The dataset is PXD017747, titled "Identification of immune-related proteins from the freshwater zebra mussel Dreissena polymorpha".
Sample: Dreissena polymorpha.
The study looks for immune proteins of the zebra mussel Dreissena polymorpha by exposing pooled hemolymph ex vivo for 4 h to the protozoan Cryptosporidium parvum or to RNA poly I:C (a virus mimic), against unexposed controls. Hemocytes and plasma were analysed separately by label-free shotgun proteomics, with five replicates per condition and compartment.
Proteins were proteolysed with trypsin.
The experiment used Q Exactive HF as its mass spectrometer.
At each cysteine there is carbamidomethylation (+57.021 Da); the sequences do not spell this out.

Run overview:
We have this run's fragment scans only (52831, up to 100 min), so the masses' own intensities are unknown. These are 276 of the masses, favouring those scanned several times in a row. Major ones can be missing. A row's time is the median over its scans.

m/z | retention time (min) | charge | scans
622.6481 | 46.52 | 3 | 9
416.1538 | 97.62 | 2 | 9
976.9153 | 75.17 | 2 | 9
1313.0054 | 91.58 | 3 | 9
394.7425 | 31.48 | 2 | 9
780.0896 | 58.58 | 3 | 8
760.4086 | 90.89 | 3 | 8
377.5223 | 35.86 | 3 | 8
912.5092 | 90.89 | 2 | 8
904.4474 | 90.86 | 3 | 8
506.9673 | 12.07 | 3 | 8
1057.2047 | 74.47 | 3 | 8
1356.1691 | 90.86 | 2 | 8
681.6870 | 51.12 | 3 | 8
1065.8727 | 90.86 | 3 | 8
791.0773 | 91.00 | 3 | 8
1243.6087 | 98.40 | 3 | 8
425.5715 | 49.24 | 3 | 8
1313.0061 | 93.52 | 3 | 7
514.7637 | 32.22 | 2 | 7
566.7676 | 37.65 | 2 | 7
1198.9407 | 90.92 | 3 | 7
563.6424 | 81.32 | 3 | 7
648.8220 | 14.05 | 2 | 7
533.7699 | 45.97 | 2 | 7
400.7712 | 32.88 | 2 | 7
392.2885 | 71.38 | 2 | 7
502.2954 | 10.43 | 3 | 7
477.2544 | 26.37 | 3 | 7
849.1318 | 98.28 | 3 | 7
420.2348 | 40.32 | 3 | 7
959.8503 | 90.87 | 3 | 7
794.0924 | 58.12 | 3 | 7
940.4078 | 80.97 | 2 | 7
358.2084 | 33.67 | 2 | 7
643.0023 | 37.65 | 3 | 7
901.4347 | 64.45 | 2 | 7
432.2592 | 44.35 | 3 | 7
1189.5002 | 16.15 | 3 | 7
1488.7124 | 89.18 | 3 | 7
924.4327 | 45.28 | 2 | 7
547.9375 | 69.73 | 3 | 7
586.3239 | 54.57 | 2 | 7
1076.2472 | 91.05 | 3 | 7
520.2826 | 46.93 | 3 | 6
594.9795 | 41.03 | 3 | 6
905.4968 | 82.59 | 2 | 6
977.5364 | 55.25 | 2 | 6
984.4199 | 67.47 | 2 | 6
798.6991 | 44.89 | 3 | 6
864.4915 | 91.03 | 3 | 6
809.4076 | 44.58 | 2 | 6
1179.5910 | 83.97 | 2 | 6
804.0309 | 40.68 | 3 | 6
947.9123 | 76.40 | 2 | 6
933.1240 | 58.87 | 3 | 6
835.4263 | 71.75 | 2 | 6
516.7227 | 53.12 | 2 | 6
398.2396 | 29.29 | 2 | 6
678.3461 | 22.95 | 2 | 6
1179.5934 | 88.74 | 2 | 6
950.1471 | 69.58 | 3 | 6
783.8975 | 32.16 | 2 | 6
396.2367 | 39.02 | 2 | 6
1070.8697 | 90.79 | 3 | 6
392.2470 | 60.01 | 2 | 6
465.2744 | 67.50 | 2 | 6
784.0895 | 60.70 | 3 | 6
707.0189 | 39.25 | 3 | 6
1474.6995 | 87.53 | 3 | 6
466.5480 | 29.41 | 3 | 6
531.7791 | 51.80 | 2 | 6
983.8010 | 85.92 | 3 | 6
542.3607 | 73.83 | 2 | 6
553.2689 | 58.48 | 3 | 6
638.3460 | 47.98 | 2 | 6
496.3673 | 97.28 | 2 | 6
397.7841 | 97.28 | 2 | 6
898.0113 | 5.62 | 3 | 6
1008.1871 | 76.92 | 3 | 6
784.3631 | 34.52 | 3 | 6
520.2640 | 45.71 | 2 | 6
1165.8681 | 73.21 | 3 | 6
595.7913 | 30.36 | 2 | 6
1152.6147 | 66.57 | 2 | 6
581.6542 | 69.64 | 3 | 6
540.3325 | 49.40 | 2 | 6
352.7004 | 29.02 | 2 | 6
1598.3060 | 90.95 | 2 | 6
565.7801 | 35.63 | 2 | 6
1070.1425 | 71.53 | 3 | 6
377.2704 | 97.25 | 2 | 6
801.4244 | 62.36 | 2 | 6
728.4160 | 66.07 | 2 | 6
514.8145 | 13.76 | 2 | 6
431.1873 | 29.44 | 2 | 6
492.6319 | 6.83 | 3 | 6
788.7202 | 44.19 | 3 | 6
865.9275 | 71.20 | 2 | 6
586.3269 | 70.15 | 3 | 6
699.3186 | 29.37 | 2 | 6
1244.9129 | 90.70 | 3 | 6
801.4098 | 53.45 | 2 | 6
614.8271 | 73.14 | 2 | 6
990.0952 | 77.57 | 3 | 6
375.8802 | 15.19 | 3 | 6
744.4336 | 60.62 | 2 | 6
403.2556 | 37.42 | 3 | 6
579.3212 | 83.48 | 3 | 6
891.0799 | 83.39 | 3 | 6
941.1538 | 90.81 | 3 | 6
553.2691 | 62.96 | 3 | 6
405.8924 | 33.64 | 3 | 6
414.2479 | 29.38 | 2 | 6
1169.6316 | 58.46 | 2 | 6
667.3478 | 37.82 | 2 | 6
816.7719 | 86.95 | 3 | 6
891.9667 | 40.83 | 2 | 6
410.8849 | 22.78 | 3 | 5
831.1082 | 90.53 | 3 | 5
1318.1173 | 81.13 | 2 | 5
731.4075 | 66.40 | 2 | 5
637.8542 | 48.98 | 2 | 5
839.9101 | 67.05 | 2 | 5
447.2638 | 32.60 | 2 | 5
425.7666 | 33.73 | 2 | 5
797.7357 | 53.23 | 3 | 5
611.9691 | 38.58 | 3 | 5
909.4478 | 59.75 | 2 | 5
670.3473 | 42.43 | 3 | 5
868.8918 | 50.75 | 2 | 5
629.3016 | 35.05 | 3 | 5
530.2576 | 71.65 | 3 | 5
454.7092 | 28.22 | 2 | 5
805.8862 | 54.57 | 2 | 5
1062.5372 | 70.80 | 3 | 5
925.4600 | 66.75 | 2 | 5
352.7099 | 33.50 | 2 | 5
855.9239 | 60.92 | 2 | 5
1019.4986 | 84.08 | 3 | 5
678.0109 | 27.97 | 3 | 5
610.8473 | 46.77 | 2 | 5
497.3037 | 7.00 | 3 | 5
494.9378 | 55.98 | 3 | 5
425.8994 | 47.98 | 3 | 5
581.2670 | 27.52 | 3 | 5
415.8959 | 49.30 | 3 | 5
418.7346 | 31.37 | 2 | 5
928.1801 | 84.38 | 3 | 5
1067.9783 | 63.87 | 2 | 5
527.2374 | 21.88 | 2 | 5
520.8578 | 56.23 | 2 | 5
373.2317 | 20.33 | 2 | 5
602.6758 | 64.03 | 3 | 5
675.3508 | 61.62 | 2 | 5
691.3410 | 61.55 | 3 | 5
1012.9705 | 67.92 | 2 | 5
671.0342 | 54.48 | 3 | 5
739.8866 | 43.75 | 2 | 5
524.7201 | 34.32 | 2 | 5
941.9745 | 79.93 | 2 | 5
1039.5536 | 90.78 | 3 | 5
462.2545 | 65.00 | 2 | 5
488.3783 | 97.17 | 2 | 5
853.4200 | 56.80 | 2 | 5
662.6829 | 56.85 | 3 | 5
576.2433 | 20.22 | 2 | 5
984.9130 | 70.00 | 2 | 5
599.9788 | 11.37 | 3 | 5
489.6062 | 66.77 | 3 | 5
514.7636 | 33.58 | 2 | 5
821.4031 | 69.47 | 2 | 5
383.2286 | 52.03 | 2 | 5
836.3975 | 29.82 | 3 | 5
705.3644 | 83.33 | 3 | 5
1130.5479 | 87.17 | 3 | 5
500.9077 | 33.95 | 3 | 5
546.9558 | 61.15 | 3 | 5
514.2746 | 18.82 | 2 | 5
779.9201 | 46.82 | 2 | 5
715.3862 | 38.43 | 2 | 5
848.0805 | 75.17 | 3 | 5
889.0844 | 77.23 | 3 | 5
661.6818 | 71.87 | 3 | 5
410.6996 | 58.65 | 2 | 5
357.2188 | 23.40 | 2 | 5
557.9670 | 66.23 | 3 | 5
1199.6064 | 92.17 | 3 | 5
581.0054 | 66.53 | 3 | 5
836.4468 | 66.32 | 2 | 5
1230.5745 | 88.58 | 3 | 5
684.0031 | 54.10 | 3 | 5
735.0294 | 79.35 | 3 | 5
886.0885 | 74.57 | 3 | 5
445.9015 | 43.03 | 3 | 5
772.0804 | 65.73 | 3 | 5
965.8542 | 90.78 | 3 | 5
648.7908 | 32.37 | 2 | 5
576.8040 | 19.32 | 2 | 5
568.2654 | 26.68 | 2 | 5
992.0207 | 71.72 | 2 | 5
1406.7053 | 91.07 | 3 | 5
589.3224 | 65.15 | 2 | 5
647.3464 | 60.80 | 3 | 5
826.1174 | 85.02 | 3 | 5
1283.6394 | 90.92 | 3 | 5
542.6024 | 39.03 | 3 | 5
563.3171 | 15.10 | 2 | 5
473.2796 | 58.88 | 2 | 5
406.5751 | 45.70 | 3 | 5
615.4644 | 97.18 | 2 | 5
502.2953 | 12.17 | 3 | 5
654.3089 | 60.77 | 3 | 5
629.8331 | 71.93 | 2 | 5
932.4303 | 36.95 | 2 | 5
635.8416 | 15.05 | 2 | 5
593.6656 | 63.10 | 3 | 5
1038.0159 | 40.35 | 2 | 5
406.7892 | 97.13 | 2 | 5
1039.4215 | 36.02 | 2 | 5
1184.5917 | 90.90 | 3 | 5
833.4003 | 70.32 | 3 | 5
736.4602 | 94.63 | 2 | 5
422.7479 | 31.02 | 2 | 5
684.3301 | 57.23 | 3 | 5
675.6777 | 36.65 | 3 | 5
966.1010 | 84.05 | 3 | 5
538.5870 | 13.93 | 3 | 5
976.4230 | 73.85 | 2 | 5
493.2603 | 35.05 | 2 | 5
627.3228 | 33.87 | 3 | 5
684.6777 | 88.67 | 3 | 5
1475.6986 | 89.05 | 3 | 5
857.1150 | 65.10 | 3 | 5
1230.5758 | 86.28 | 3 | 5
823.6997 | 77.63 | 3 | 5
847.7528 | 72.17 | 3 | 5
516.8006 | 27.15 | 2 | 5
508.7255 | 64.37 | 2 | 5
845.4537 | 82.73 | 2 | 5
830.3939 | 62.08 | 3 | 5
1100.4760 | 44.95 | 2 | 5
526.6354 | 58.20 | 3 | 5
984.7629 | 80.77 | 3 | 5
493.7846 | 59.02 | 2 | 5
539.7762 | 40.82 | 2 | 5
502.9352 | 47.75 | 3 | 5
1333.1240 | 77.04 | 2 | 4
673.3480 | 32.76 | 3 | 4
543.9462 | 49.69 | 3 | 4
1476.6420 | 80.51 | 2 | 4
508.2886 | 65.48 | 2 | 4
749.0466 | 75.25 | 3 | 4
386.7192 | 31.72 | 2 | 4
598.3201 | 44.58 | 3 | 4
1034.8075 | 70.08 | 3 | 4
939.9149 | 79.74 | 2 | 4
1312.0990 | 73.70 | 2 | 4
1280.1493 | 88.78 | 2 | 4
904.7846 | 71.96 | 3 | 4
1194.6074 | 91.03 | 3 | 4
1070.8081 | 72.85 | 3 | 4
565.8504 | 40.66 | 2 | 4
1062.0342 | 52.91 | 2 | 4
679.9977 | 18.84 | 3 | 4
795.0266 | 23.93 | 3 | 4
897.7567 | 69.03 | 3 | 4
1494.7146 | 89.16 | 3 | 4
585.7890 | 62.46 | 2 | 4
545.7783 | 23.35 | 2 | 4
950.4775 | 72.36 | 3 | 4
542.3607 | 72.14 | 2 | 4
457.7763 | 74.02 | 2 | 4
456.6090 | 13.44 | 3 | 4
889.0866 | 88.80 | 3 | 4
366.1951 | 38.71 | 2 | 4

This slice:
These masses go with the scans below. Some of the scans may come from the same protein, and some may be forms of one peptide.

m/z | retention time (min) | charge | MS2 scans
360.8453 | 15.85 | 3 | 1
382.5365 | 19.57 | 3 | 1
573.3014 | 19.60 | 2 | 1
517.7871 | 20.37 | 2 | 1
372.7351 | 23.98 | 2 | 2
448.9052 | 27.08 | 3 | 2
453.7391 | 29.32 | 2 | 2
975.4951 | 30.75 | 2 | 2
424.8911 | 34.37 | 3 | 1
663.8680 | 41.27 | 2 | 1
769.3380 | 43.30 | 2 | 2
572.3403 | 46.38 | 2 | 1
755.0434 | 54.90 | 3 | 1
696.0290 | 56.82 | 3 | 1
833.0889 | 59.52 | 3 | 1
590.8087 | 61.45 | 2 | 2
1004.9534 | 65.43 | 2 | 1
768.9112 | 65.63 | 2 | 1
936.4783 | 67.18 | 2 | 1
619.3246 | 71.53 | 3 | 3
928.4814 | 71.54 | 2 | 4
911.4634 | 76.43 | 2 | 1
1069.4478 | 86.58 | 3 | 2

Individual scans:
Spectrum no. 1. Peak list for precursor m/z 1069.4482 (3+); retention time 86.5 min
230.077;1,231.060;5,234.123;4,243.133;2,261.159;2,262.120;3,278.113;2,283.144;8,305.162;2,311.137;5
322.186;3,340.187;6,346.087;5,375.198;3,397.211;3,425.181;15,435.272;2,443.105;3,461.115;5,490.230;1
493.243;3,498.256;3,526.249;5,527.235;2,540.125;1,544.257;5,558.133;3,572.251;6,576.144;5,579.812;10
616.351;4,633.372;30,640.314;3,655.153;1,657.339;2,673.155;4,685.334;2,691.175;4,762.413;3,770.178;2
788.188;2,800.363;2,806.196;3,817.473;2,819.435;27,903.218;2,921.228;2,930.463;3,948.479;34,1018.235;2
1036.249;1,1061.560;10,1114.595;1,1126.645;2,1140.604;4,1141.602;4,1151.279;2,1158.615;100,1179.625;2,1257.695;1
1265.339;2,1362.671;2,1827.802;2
Best candidate: FYNFLDDDDDDDDDDNVPIEGEPTLFR
Confidence: 0.99
Protein: Actin-modulator (DPMN_004108, A0A9D4RVD9)
Peak assignments: 230.077 int(DN), 231.060 int(DD), 234.123 int(NF-CO), 243.133 int(IE), 261.159 int(FL), 262.120 int(NF), 278.113 int(YN), 283.144 a2, 305.162 y2-NH3, 311.137 b2, 322.186 y2, 340.187 int(PIE), 346.087 int(DDD), 397.211 int(PIEG), 425.181 b3, 435.272 y3, 461.115 int(DDDD), 490.230 int(NFLD), 526.249 int(PIEGE), 544.257 a4, 572.251 b4, 579.812 y10 2+, 616.351 y5-NH3, 633.372 y5, 657.339 a5, 685.334 b5, 762.413 y6, 800.363 b6, 819.435 y7, 930.463 y8-H2O, 948.479 y8, 1061.560 y9, 1140.604 y10-H2O, 1141.602 y10-H2O isotope, 1158.615 y10, 1257.695 y11

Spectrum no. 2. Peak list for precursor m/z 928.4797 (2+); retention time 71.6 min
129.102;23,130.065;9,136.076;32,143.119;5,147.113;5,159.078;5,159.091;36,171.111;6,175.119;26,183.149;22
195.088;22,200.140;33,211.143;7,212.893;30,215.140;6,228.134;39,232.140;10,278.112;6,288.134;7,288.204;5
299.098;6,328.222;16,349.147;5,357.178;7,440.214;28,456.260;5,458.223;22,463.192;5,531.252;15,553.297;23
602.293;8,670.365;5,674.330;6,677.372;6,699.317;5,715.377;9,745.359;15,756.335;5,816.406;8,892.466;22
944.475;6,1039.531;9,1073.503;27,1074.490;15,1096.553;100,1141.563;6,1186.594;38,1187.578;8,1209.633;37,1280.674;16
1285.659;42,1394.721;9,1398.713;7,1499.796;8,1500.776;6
Best candidate: NIETIVLEQAAMSATHK
Confidence: 0.99
Protein: Actin-modulator (DPMN_004108, A0A9D4RVD9)
Peak assignments: 129.102 y1-H2O, 147.113 y1, 200.140 a2, 228.134 b2, 357.178 b3, 440.214 b4-H2O, 456.260 y4, 458.223 b4, 553.297 b5-H2O, 670.365 b6, 674.330 y6, 745.359 y7, 816.406 y8, 944.475 y9, 1073.503 y10, 1186.594 y11, 1285.659 y12, 1499.796 y14
Likely co-fragmented peptide: LAGGYNAIGFSQGGQFLR, charge 2, m/z 928.48; its peaks: 175.119 y1, 288.204 y2, 677.372 y6, 892.466 y8, 1039.531 y9, 1096.553 y10, 1209.633 y11, 1280.674 y12, 1394.721 y13

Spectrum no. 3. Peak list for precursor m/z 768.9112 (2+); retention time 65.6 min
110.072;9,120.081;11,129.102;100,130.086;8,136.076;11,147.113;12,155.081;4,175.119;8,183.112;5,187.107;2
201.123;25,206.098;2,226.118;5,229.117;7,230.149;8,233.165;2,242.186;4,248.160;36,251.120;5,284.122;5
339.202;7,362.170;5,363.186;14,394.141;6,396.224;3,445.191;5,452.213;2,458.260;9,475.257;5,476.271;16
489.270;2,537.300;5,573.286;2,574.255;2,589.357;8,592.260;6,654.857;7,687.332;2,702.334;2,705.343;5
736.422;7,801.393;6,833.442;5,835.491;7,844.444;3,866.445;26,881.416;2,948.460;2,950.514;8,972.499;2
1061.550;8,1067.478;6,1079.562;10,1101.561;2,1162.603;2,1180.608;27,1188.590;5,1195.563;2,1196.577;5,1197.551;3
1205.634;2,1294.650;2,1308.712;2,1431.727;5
Best candidate: DLKTEDVFIIDTK
Confidence: 0.99
Protein: Actin-modulator (DPMN_004108, A0A9D4RVD9)
Peak assignments: 120.081 imm(F), 129.102 y1-H2O, 130.086 y1-NH3, 147.113 y1, 201.123 a2, 229.117 b2, 230.149 y2-H2O, 242.186 int(LK), 248.160 y2, 339.202 b3-H2O, 362.170 int(DVF), 363.186 y3, 445.191 int(TEDV), 458.260 b4, 475.257 int(DVFI), 476.271 y4, 489.270 int(FIID), 589.357 y5, 654.857 y11 2+, 702.334 b6, 736.422 y6, 801.393 b7, 835.491 y7, 948.460 b8, 950.514 y8, 1061.550 b9, 1079.562 y9, 1162.603 y10-H2O, 1180.608 y10, 1308.712 y11

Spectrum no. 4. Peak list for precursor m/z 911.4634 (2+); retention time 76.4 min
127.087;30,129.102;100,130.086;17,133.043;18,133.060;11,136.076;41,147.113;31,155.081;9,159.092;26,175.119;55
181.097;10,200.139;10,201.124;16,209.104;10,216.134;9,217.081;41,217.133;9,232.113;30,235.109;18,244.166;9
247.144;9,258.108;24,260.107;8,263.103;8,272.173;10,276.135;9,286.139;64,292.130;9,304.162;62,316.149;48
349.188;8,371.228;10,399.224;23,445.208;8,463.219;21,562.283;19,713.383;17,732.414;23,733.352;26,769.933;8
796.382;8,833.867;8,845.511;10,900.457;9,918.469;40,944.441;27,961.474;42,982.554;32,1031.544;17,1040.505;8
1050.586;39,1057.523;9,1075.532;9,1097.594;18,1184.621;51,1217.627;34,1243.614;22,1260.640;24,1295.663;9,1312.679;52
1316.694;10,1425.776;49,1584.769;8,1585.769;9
Best candidate: SEVFVWIGK[Carbamyl]GASVDER
Confidence: 0.80
Protein: Actin-modulator (DPMN_004108, A0A9D4RVD9), if the peptide is right
Peak assignments: 159.092 imm(W), 175.119 y1, 217.081 b2, 304.162 y2, 316.149 b3, 445.208 b4-H2O, 463.219 b4, 562.283 b5, 733.352 y7, 900.457 b8-H2O, 918.469 b8, 944.441 y9-NH3, 961.474 y9, 1057.523 y10-NH3, 1217.627 b11, 1243.614 y11-NH3, 1260.640 y11

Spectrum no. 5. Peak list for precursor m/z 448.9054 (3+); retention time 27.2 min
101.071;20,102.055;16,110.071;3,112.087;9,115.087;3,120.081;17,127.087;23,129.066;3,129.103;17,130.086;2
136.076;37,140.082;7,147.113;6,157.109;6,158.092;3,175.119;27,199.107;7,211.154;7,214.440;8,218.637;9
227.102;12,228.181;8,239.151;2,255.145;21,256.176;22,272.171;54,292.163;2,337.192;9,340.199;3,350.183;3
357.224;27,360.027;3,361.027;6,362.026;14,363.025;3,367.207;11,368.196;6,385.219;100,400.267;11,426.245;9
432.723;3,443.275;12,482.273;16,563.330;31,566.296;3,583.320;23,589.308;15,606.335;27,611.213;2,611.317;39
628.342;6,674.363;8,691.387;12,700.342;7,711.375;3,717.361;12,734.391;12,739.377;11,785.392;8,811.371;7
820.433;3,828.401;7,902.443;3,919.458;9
Best candidate: RVEPEQYK[Carbamyl]PR
Confidence: 0.90
Protein: Actin-modulator (DPMN_004108, A0A9D4RVD9)
Peak assignments: 101.071 imm(Q), 102.055 imm(E), 112.087 imm(R-NH3), 120.081 b2-NH3 2+, 136.076 imm(Y), 157.109 y1-H2O, 158.092 y1-NH3, 175.119 y1, 199.107 int(EP-CO), 227.102 int(EP), 228.181 a2, 239.151 b2-NH3, 255.145 y2-NH3, 256.176 b2, 272.171 y2, 357.224 a3, 367.207 b3-H2O, 368.196 b3-NH3, 385.219 b3, 426.245 y3-NH3, 443.275 y3, 482.273 b4, 583.320 a5, 589.308 y4-NH3, 606.335 y4, 611.317 b5, 711.375 a6, 717.361 y5-NH3, 734.391 y5, 739.377 b6, 902.443 b7

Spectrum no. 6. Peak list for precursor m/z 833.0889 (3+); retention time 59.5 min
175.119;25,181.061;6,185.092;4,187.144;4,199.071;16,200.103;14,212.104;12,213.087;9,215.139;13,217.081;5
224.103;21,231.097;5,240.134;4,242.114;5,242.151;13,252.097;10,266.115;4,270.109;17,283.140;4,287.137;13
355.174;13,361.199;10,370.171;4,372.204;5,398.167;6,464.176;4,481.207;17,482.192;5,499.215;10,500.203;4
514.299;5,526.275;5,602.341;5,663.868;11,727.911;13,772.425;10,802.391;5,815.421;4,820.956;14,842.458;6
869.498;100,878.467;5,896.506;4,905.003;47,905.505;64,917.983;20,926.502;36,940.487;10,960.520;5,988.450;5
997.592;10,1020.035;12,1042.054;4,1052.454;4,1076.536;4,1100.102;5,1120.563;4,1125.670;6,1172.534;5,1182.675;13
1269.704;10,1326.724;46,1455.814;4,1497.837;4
Best candidate: ESAQTEPAWK[Carbamyl]GSGQKPGLQIWR
Confidence: 0.80
Protein: Actin-modulator (DPMN_004108, A0A9D4RVD9), if the peptide is right
Peak assignments: 175.119 y1, 199.071 b2-H2O, 200.103 int(AQ), 213.087 int(TE-H2O), 217.081 b2, 231.097 int(TE), 242.151 int(LQ), 270.109 b3-H2O, 287.137 int(SAQ), 355.174 int(PAW), 361.199 y2, 398.167 b4-H2O, 499.215 b5-H2O, 500.203 b5-NH3, 526.275 int(PAWK[Carbamyl]), 602.341 y4, 663.868 y12 2+, 842.458 y14 2+, 869.498 y7, 917.983 y16-NH3 2+, 926.502 y16 2+, 997.592 y8, 1182.675 y10, 1269.704 y11, 1326.724 y12, 1497.837 y13

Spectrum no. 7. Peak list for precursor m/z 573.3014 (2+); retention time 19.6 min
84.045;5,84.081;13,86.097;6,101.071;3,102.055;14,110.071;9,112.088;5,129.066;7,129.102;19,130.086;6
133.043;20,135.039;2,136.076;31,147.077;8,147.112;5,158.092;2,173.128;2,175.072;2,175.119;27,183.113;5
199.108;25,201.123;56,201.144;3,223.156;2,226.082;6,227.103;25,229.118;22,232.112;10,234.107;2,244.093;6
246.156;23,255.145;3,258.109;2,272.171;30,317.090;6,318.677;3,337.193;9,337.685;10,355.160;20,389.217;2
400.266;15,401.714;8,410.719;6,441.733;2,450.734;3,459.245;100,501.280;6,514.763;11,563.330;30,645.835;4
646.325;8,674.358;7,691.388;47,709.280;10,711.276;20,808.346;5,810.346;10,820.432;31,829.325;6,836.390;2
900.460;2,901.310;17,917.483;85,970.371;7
Best candidate: VEPEQYKPR
Confidence: 0.99
Protein: Actin-modulator (DPMN_004108, A0A9D4RVD9)
Peak assignments: 84.045 imm(E-H2O), 84.081 imm(K-NH3), 101.071 imm(Q), 102.055 imm(E), 112.088 imm(R-NH3), 136.076 imm(Y), 158.092 y1-NH3, 175.119 y1, 199.108 int(EP-CO), 201.123 a2, 227.103 int(EP), 229.118 b2, 255.145 y2-NH3, 258.109 int(EQ), 272.171 y2, 337.685 y5-NH3 2+, 355.160 int(PEQ), 389.217 int(YKP), 400.266 y3, 401.714 y6-H2O 2+, 410.719 y6 2+, 450.734 y7-NH3 2+, 459.245 y7 2+, 514.763 y8-H2O 2+, 563.330 y4, 674.358 y5-NH3, 691.388 y5, 820.432 y6, 900.460 y7-NH3, 917.483 y7

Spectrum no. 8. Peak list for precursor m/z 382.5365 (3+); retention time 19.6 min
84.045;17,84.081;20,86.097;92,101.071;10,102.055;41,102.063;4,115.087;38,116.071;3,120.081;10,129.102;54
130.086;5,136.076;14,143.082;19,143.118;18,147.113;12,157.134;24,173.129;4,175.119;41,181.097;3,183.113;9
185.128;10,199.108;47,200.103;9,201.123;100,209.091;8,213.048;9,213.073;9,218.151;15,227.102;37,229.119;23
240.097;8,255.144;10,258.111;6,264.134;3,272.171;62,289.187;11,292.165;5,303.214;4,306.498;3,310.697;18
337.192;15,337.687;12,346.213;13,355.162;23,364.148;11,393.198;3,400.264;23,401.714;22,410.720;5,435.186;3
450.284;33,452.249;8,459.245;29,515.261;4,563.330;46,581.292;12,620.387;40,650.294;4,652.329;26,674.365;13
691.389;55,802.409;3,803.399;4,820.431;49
Same neutral mass as scan 7, in a different charge state and at about the same time. The peaks in common include scan 7's y1, y2, y3, y4, y5, y6, y6 2+ and y7 2+.
Best candidate: VEPEQYKPR
Confidence: 0.99
Protein: Actin-modulator (DPMN_004108, A0A9D4RVD9)
Peak assignments: 84.045 imm(E-H2O), 84.081 imm(K-NH3), 101.071 imm(Q), 102.055 imm(E), 136.076 imm(Y), 175.119 y1, 201.123 a2, 229.119 b2, 255.144 y2-NH3, 272.171 y2, 306.498 y7 3+, 337.687 y5-NH3 2+, 355.162 int(PEQ), 400.264 y3, 401.714 y6-H2O 2+, 410.720 y6 2+, 459.245 y7 2+, 563.330 y4, 674.365 y5-NH3, 691.389 y5, 803.399 y6-NH3, 820.431 y6

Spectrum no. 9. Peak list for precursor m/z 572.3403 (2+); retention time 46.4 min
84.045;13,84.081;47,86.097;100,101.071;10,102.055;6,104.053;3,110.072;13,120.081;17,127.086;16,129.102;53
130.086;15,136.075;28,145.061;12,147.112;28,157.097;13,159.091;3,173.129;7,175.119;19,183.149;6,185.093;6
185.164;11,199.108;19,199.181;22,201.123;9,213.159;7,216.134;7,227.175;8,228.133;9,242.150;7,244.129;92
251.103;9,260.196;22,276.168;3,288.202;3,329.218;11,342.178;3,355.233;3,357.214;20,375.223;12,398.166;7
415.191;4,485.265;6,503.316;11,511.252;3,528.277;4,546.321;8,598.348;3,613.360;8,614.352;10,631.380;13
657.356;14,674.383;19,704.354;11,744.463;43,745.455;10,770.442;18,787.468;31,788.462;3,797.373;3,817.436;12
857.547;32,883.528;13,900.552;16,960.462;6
Best candidate: SGVIIQK[Carbamyl]DLK
Confidence: 0.90
Protein: Actin-modulator (DPMN_004108, A0A9D4RVD9)
Peak assignments: 84.045 imm(Q-NH3), 84.081 imm(K-NH3), 86.097 imm(L/I), 101.071 imm(Q), 129.102 y1-H2O, 130.086 y1-NH3, 145.061 b2, 147.112 y1, 157.097 int(GV), 185.164 int(VI-CO), 199.181 int(II-CO), 213.159 int(VI), 216.134 a3, 227.175 int(II), 242.150 int(IQ), 244.129 b3, 260.196 y2, 329.218 a4, 355.233 int(IIQ), 357.214 b4, 375.223 y3, 415.191 int(QK[Carbamyl]D), 528.277 int(IQK[Carbamyl]D), 546.321 y4, 598.348 b6, 657.356 y5-NH3, 674.383 y5, 770.442 y6-NH3, 787.468 y6, 883.528 y7-NH3, 900.552 y7

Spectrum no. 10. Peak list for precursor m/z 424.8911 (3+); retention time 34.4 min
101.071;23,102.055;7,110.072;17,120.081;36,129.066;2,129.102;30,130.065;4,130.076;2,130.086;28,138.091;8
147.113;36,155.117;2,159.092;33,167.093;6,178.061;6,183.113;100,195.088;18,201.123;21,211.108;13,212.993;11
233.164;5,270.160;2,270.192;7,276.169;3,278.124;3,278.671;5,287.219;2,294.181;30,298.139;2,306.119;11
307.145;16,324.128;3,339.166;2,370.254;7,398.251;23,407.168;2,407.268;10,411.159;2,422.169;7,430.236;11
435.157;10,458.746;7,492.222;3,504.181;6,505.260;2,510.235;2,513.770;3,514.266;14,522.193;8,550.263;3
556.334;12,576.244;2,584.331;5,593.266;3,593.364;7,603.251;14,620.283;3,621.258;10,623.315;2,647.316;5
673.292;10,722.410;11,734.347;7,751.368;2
Best candidate: EVQGHESVLFK
Confidence: 0.99
Protein: Actin-modulator (DPMN_004108, A0A9D4RVD9)
Peak assignments: 101.071 imm(Q), 102.055 a1, 110.072 imm(H), 120.081 imm(F), 129.102 y1-H2O, 130.086 y1-NH3, 147.113 y1, 201.123 a2, 211.108 b2-H2O, 276.169 y2-H2O, 294.181 y2, 306.119 int(GHE-H2O), 324.128 int(GHE), 339.166 b3-H2O, 407.268 y3, 411.159 int(GHES), 430.236 y7 2+, 458.746 y8 2+, 513.770 y9-H2O 2+, 514.266 y9-NH3 2+, 593.364 y5, 722.410 y6

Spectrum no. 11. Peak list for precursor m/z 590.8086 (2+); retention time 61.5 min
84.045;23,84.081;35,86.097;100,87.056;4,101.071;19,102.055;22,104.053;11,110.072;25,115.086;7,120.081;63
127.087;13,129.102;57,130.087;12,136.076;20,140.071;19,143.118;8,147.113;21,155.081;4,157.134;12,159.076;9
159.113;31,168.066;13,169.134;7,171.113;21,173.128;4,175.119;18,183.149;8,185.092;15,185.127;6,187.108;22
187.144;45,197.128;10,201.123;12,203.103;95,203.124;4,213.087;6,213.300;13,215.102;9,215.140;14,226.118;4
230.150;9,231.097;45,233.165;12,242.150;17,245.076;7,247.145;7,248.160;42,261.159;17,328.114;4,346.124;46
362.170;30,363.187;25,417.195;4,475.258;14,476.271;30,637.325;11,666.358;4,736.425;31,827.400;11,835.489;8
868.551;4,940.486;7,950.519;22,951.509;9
Relative to scan 3, the neutral mass is about 356.21 Da lighter. Recurring here: scan 3's y1, y2, y3, y4, y6, y7 and y8. Shifted by that mass: that scan's b6 to 346.124 (b3 here).
Best candidate: TEDVFIIDTK
Confidence: 0.99
Protein: Actin-modulator (DPMN_004108, A0A9D4RVD9)
Peak assignments: 84.045 imm(E-H2O), 84.081 imm(K-NH3), 86.097 imm(L/I), 102.055 imm(E), 120.081 imm(F), 129.102 y1-H2O, 130.087 y1-NH3, 147.113 y1, 187.108 int(DV-CO), 203.103 a2, 213.087 b2-H2O, 215.102 int(DV), 230.150 y2-H2O, 231.097 b2, 233.165 int(FI-CO), 245.076 int(ED), 247.145 int(VF), 248.160 y2, 261.159 int(FI), 328.114 b3-H2O, 346.124 b3, 362.170 int(DVF), 363.187 y3, 475.258 int(DVFI), 476.271 y4, 736.425 y6, 835.489 y7, 950.519 y8

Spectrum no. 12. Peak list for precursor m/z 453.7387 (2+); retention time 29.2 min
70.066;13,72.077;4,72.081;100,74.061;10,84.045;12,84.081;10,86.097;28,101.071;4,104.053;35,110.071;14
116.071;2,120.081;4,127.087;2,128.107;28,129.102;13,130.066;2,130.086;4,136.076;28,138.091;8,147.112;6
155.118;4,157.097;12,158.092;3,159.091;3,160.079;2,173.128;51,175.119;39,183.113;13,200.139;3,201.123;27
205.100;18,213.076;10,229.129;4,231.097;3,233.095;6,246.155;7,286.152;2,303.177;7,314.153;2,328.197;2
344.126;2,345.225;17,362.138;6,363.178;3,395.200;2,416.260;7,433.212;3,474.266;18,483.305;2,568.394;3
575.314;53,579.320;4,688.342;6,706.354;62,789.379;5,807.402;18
Best candidate: VTMTEVAR
Confidence: 0.99
Protein: Actin-modulator (DPMN_004108, A0A9D4RVD9)
Peak assignments: 72.081 imm(V), 74.061 imm(T), 84.045 imm(E-H2O), 104.053 imm(M), 158.092 y1-NH3, 173.128 a2, 175.119 y1, 183.113 b2-H2O, 201.123 b2, 205.100 int(TM-CO), 229.129 y2-NH3, 231.097 int(TE), 233.095 int(TM), 246.155 y2, 314.153 b3-H2O, 328.197 y3-NH3, 344.126 int(MTE-H2O), 345.225 y3, 362.138 int(MTE), 395.200 y7-H2O 2+, 433.212 b4, 474.266 y4, 575.314 y5, 688.342 y6-H2O, 706.354 y6, 807.402 y7

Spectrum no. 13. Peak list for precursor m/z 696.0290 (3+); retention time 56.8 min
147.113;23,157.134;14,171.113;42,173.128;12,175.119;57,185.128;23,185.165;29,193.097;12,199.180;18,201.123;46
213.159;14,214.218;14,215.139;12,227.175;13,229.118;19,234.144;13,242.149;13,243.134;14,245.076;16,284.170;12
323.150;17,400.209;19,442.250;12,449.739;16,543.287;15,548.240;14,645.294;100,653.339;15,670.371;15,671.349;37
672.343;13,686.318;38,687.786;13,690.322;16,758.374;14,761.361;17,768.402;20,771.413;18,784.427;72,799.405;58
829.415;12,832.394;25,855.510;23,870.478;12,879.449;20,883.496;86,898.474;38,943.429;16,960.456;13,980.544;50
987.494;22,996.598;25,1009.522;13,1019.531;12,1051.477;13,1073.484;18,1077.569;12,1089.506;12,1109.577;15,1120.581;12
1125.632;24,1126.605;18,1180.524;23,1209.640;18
Best candidate: GRNIETIVLEQAAM[Oxidation]SATHK with an M+1 precursor
Confidence: 0.99
Protein: Actin-modulator (DPMN_004108, A0A9D4RVD9)
Peak assignments: 147.113 y1, 284.170 y2, 442.250 b8 2+, 543.287 y5, 653.339 b6-H2O, 671.349 b6, 690.322 y6, 761.361 y7, 768.402 y8-CH4SO, 784.427 b7, 832.394 y8, 879.449 y16 2+, 883.496 b8, 943.429 y9-NH3, 960.456 y9, 1089.506 y10, 1125.632 b10

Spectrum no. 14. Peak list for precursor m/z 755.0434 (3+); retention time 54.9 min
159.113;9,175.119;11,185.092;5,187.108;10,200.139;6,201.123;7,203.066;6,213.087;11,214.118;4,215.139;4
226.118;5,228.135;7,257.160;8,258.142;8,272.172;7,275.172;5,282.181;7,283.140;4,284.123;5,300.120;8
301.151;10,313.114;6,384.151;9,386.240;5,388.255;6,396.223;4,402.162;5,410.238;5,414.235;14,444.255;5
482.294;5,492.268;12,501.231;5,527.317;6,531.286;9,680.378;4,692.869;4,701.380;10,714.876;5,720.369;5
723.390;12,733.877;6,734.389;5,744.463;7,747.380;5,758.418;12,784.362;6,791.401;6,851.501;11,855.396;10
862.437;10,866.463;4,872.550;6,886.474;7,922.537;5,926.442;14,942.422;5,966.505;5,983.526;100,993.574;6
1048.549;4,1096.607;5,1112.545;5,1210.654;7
Best candidate: VSDDDGSLDMEQVKSGVIIQK
Confidence: 0.90
Protein: Actin-modulator (DPMN_004108, A0A9D4RVD9)
Peak assignments: 159.113 a2, 187.108 b2, 257.160 y2-H2O, 258.142 y2-NH3, 275.172 y2, 284.123 b3-H2O, 388.255 y3, 680.378 y12 2+, 744.463 y7, 866.463 y16 2+, 872.550 y8
Likely co-fragmented peptide: ISVNLPQGAVSPATR, charge 2, m/z 755.42; its peaks: 175.119 y1, 201.123 b2, 414.235 b4, 444.255 y4, 527.317 b5, 531.286 y5, 758.418 y8, 886.474 y9, 983.526 y10, 1096.607 y11, 1210.654 y12

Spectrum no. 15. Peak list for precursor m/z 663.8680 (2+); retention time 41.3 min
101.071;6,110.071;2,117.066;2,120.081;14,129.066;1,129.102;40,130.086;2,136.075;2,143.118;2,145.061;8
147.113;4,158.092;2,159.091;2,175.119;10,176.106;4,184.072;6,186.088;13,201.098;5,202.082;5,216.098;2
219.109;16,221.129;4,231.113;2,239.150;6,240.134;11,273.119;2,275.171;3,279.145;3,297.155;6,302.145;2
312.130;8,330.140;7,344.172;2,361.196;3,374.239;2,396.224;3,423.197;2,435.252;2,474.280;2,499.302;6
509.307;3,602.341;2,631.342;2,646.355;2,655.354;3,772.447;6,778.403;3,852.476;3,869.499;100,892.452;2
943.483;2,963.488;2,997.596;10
Best candidate: GSGQKPGLQIWR
Confidence: 0.99
Protein: Actin-modulator (DPMN_004108, A0A9D4RVD9)
Peak assignments: 101.071 imm(Q), 117.066 a2, 145.061 b2, 158.092 y1-NH3, 159.091 imm(W), 175.119 y1, 184.072 b3-H2O, 186.088 int(GQ), 202.082 b3, 273.119 int(SGQ), 302.145 a4, 312.130 b4-H2O, 330.140 b4, 344.172 y2-NH3, 361.196 y2, 396.224 int(PGLQ), 435.252 y7 2+, 474.280 y3, 499.302 y8 2+, 509.307 int(PGLQI), 602.341 y4, 655.354 precursor-NH3 2+, 772.447 y6, 852.476 y7-NH3, 869.499 y7, 997.596 y8
Likely co-fragmented peptide: FTNANFQEVGAK, charge 2, m/z 663.33; its peaks: 147.113 y1, 275.171 y3, 374.239 y4, 631.342 y6, 892.452 y8, 963.488 y9

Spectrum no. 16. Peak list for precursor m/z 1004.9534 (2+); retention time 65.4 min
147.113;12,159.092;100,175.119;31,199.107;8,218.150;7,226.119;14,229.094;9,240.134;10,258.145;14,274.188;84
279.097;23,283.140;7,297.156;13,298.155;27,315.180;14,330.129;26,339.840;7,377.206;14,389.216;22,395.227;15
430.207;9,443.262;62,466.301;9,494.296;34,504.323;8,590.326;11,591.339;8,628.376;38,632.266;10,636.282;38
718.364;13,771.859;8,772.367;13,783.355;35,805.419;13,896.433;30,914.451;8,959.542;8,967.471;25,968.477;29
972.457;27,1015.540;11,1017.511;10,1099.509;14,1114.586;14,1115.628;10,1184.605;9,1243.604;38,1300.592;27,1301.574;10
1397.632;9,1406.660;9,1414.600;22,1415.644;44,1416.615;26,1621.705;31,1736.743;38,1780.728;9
Best candidate: YDWKDSNMALFGSDTEK with an M+2 precursor
Confidence: 0.99
Protein: Actin-modulator (DPMN_004108, A0A9D4RVD9)
Peak assignments: 147.113 y1, 159.092 imm(W), 258.145 y2-H2O, 279.097 b2, 377.206 y3, 389.216 int(ALFG), 430.207 int(DWK), 636.282 y6, 771.859 y14 2+, 772.367 y14 2+ isotope, 783.355 y7, 896.433 y8, 967.471 y9, 968.477 y9 isotope, 1414.600 y13

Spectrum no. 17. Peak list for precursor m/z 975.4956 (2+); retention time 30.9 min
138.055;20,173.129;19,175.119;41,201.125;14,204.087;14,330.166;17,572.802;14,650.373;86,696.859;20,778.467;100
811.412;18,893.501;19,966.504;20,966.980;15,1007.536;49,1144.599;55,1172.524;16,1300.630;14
Best candidate: TVELDTFHNDKPIQHR
Confidence: 0.99
Protein: Actin-modulator (DPMN_004108, A0A9D4RVD9)
Peak assignments: 173.129 a2, 175.119 y1, 201.125 b2, 330.166 b3, 572.802 y9 2+, 650.373 y5, 696.859 y11 2+, 778.467 y6, 893.501 y7, 966.980 precursor-NH3 2+, 1007.536 y8, 1144.599 y9, 1172.524 b10

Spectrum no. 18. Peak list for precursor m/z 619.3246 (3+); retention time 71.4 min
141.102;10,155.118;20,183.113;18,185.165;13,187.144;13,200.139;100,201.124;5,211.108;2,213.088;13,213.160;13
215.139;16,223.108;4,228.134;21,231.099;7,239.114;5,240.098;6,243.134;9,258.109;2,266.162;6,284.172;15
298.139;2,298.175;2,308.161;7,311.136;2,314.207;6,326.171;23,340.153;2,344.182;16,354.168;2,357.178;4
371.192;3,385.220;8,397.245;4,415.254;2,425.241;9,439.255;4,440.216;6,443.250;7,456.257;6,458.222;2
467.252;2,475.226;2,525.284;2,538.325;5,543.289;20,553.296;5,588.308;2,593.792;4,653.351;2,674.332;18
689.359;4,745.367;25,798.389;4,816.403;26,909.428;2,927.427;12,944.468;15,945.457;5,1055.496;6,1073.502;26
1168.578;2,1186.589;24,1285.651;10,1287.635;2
The same neutral mass as scan 2, at another charge and at about the same time. The peaks in common include that scan's y4, y6, y7, y8, y9, y10, y11 and y12.
Best candidate: NIETIVLEQAAMSATHK
Confidence: 0.99
Protein: Actin-modulator (DPMN_004108, A0A9D4RVD9)
Peak assignments: 185.165 int(IV-CO), 187.144 int(TI-CO), 200.139 a2, 211.108 b2-NH3, 213.088 int(ET-H2O), 213.160 int(IV), 215.139 int(TI), 228.134 b2, 231.099 int(ET), 239.114 int(TH), 240.098 int(EQ-H2O), 243.134 int(IE), 258.109 int(EQ), 266.162 y2-H2O, 284.172 y2, 314.207 int(TIV), 326.171 int(IET-H2O), 340.153 b3-NH3, 344.182 int(IET), 357.178 b3, 371.192 int(LEQ), 385.220 y3, 440.216 b4-H2O, 443.250 int(ETIV), 456.257 y4, 458.222 b4, 525.284 y5-H2O, 543.289 y5, 553.296 b5-H2O, 593.792 y11 2+, 653.351 b6-NH3, 674.332 y6, 745.367 y7, 798.389 y8-H2O, 816.403 y8, 944.468 y9, 1055.496 y10-H2O, 1073.502 y10, 1168.578 y11-H2O, 1186.589 y11, 1285.651 y12

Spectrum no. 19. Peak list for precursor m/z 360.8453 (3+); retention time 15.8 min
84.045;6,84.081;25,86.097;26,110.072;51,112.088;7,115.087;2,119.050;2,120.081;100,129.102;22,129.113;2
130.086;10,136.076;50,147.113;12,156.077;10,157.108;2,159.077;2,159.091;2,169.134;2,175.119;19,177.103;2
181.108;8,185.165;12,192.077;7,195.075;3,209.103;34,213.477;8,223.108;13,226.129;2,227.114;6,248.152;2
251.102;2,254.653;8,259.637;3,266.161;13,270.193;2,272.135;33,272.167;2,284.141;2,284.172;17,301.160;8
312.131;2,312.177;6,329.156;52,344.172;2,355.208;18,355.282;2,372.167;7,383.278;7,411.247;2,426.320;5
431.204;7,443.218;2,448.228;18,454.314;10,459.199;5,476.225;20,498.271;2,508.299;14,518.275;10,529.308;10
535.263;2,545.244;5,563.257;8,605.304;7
Best candidate: RN[Deamidated]GFSYAHK
Confidence: 0.99
Protein: Actin-modulator (DPMN_004108, A0A9D4RVD9)
Peak assignments: 84.081 imm(K-NH3), 110.072 imm(H), 112.088 imm(R-NH3), 120.081 imm(F), 129.102 y1-H2O, 129.113 a1, 130.086 y1-NH3, 136.076 imm(Y), 147.113 y1, 156.077 b3-H2O 2+, 181.108 int(AH-CO), 209.103 int(AH), 223.108 int(SY-CO), 251.102 int(SY), 259.637 y4 2+, 266.161 y2-H2O, 272.135 b2, 284.172 y2, 301.160 a3, 312.131 b3-NH3, 329.156 b3, 355.208 y3, 372.167 int(YAH), 448.228 a4, 459.199 b4-NH3, 476.225 b4, 518.275 y4, 535.263 a5, 545.244 b5-H2O, 563.257 b5, 605.304 y5

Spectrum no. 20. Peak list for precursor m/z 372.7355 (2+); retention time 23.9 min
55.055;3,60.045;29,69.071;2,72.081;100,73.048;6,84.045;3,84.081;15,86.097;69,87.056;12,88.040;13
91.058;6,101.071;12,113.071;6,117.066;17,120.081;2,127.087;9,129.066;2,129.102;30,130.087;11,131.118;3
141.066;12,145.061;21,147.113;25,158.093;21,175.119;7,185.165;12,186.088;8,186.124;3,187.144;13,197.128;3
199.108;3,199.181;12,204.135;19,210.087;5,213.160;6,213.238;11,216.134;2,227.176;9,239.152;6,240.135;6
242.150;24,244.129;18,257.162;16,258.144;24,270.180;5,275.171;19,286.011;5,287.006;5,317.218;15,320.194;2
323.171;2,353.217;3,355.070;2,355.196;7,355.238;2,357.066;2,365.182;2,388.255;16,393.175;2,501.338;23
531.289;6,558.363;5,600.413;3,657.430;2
Against scan 9, the neutral mass is about 399.21 Da lighter. The peaks in common include that scan's b2, b3 and y1. Shifted by that mass: scan 9's y5 to 275.171 (y2 here), y6 to 388.255 (y3 here), y7 to 501.338 (y4 here).
Best candidate: SGVIIQK
Confidence: 0.99
Protein: Actin-modulator (DPMN_004108, A0A9D4RVD9)
Peak assignments: 60.045 a1, 72.081 imm(V), 84.045 imm(Q-NH3), 84.081 imm(K-NH3), 86.097 imm(L/I), 101.071 imm(Q), 117.066 a2, 129.102 y1-H2O, 130.087 y1-NH3, 145.061 b2, 147.113 y1, 185.165 int(VI-CO), 199.181 int(II-CO), 213.160 int(VI), 216.134 a3, 227.176 int(II), 242.150 int(IQ), 244.129 b3, 257.162 y2-H2O, 258.144 y2-NH3, 270.180 int(GVI), 275.171 y2, 388.255 y3, 501.338 y4, 600.413 y5, 657.430 y6

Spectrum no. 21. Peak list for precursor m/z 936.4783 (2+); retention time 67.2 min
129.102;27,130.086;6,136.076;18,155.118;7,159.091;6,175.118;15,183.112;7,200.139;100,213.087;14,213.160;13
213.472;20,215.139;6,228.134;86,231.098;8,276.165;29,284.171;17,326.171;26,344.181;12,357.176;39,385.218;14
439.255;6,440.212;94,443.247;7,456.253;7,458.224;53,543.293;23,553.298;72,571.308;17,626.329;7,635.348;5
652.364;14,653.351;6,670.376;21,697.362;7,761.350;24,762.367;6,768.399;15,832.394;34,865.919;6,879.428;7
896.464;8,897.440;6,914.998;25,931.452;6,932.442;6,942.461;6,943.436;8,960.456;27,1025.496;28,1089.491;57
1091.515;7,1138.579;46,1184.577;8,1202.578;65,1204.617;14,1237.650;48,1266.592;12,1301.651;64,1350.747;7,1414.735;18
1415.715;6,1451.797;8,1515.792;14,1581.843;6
Relative to scan 18, the neutral mass is about 15.99 Da heavier. The peaks in common include that scan's b2, b3, b4, y2, y3, y4 and y5. Shifted by that mass: that scan's y8 to 832.394, y9 to 960.456, y10 to 1089.491, y11 to 1202.578, y12 to 1301.651.
Best candidate: NIETIVLEQAAM[Oxidation]SATHK
Confidence: 0.99
Protein: Actin-modulator (DPMN_004108, A0A9D4RVD9)
Peak assignments: 129.102 y1-H2O, 130.086 y1-NH3, 200.139 a2, 213.087 int(ET-H2O), 213.160 int(IV), 215.139 int(TI), 228.134 b2, 231.098 int(ET), 284.171 y2, 326.171 int(IET-H2O), 344.181 int(IET), 357.176 b3, 385.218 y3, 440.212 b4-H2O, 443.247 int(ETIV), 456.253 y4, 458.224 b4, 543.293 y5, 553.298 b5-H2O, 571.308 b5, 652.364 b6-H2O, 653.351 b6-NH3, 670.376 b6, 697.362 y7-CH4SO, 768.399 y8-CH4SO, 832.394 y8, 943.436 y9-NH3, 960.456 y9, 1025.496 y10-CH4SO, 1089.491 y10, 1138.579 y11-CH4SO, 1184.577 y11-H2O, 1202.578 y11, 1237.650 y12-CH4SO, 1301.651 y12, 1414.735 y13, 1515.792 y14

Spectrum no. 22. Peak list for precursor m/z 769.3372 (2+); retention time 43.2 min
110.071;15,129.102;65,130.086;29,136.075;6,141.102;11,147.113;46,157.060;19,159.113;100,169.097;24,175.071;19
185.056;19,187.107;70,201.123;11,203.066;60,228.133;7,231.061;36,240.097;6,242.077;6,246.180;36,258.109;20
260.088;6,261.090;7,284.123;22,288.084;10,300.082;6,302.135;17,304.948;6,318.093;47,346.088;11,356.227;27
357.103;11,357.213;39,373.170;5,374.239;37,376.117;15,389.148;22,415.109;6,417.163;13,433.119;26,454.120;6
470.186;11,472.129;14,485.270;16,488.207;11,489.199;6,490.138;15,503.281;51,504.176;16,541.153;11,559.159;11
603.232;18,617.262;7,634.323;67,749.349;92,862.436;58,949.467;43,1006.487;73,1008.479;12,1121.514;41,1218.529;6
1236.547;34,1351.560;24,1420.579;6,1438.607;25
Best candidate: VSDDDGSLDMEQVK
Confidence: 0.99
Protein: Actin-modulator (DPMN_004108, A0A9D4RVD9)
Peak assignments: 129.102 y1-H2O, 130.086 y1-NH3, 147.113 y1, 159.113 a2, 169.097 b2-H2O, 175.071 int(SD-CO), 185.056 int(SD-H2O), 187.107 b2, 201.123 int(SL), 203.066 int(SD), 228.133 int(QV), 231.061 int(DD), 240.097 int(EQ-H2O), 242.077 int(DGS-H2O), 246.180 y2, 258.109 int(EQ), 260.088 int(DGS), 261.090 int(ME), 284.123 b3-H2O, 288.084 int(DDG), 300.082 int(SDD-H2O), 302.135 b3, 318.093 int(SDD), 346.088 int(DDD), 356.227 y3-H2O, 357.213 y3-NH3, 373.170 int(DGSL), 374.239 y3, 376.117 int(DME), 389.148 int(MEQ), 417.163 b4, 433.119 int(SDDD), 485.270 y4-H2O, 489.199 int(LDME), 503.281 y4, 504.176 int(DMEQ), 634.323 y5, 749.349 y6, 862.436 y7, 949.467 y8, 1006.487 y9, 1121.514 y10, 1218.529 y11-H2O, 1236.547 y11, 1351.560 y12, 1420.579 y13-H2O, 1438.607 y13

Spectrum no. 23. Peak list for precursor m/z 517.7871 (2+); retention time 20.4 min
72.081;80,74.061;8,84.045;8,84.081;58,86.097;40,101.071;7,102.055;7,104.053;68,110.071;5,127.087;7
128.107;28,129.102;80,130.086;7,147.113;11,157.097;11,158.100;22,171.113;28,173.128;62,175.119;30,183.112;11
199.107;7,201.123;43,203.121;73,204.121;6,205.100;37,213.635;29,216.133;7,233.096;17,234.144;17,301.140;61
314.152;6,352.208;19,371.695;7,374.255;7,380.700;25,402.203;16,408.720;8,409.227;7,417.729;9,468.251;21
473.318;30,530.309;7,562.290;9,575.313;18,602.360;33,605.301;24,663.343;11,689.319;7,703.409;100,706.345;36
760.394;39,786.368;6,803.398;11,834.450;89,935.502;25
Compared with scan 12, this peptide measures about 128.10 Da heavier. Recurring here: that scan's b2. Moved by the same mass: that scan's y2 to 374.255 (y3 here), y3 to 473.318 (y4 here), y4 to 602.360 (y5 here), y5 to 703.409 (y6 here), y6 to 834.450 (y7 here).
Best candidate: VTMTEVARK
Confidence: 0.99
Protein: Actin-modulator (DPMN_004108, A0A9D4RVD9)
Peak assignments: 72.081 imm(V), 74.061 imm(T), 84.045 imm(E-H2O), 84.081 imm(K-NH3), 102.055 imm(E), 104.053 imm(M), 129.102 y1-H2O, 130.086 y1-NH3, 147.113 y1, 171.113 int(VA), 173.128 a2, 183.112 b2-H2O, 201.123 b2, 205.100 int(TM-CO), 233.096 int(TM), 314.152 b3-H2O, 352.208 y6 2+, 374.255 y3, 408.720 y7-H2O 2+, 417.729 y7 2+, 468.251 y8 2+, 473.318 y4, 602.360 y5, 703.409 y6, 834.450 y7, 935.502 y8

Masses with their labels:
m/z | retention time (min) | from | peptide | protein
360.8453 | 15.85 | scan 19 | RN[Deamidated]GFSYAHK | Actin-modulator (A0A9D4RVD9)
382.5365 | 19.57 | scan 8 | VEPEQYKPR | Actin-modulator (A0A9D4RVD9)
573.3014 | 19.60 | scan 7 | VEPEQYKPR | Actin-modulator (A0A9D4RVD9)
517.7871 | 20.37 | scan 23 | VTMTEVARK | Actin-modulator (A0A9D4RVD9)
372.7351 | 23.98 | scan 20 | SGVIIQK | Actin-modulator (A0A9D4RVD9)
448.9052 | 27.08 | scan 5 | RVEPEQYK[Carbamyl]PR | Actin-modulator (A0A9D4RVD9)
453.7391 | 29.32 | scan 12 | VTMTEVAR | Actin-modulator (A0A9D4RVD9)
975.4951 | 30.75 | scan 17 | TVELDTFHNDKPIQHR | Actin-modulator (A0A9D4RVD9)
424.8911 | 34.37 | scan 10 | EVQGHESVLFK | Actin-modulator (A0A9D4RVD9)
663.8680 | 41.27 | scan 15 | GSGQKPGLQIWR | Actin-modulator (A0A9D4RVD9)
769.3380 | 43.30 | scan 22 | VSDDDGSLDMEQVK | Actin-modulator (A0A9D4RVD9)
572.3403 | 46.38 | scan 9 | SGVIIQK[Carbamyl]DLK | Actin-modulator (A0A9D4RVD9)
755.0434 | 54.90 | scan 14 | VSDDDGSLDMEQVKSGVIIQK | Actin-modulator (A0A9D4RVD9)
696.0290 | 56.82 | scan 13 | GRNIETIVLEQAAM[Oxidation]SATHK with an M+1 precursor | Actin-modulator (A0A9D4RVD9)
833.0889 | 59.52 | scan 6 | ESAQTEPAWK[Carbamyl]GSGQKPGLQIWR (uncertain) | Actin-modulator (A0A9D4RVD9), if the peptide is right
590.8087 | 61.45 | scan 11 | TEDVFIIDTK | Actin-modulator (A0A9D4RVD9)
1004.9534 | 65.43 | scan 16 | YDWKDSNMALFGSDTEK with an M+2 precursor | Actin-modulator (A0A9D4RVD9)
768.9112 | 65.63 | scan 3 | DLKTEDVFIIDTK | Actin-modulator (A0A9D4RVD9)
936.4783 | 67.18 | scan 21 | NIETIVLEQAAM[Oxidation]SATHK | Actin-modulator (A0A9D4RVD9)
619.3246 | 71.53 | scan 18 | NIETIVLEQAAMSATHK | Actin-modulator (A0A9D4RVD9)
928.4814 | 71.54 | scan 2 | NIETIVLEQAAMSATHK | Actin-modulator (A0A9D4RVD9)
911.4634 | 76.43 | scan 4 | SEVFVWIGK[Carbamyl]GASVDER (uncertain) | Actin-modulator (A0A9D4RVD9), if the peptide is right
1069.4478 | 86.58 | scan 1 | FYNFLDDDDDDDDDDNVPIEGEPTLFR | Actin-modulator (A0A9D4RVD9)

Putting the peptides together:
- Scans 1, 2, 3, 5, 7, 8, 9, 10, 11, 12, 13, 14, 15, 16, 17, 18, 19, 20, 21, 22 and 23: 18 peptides of Actin-modulator (DPMN_004108, A0A9D4RVD9). These scans cover residues 61-77, 92-103, 164-190, 209-218, 229-237, 283-362 and 379-387 of its 419 residues. Scans 4 and 6 may belong here too.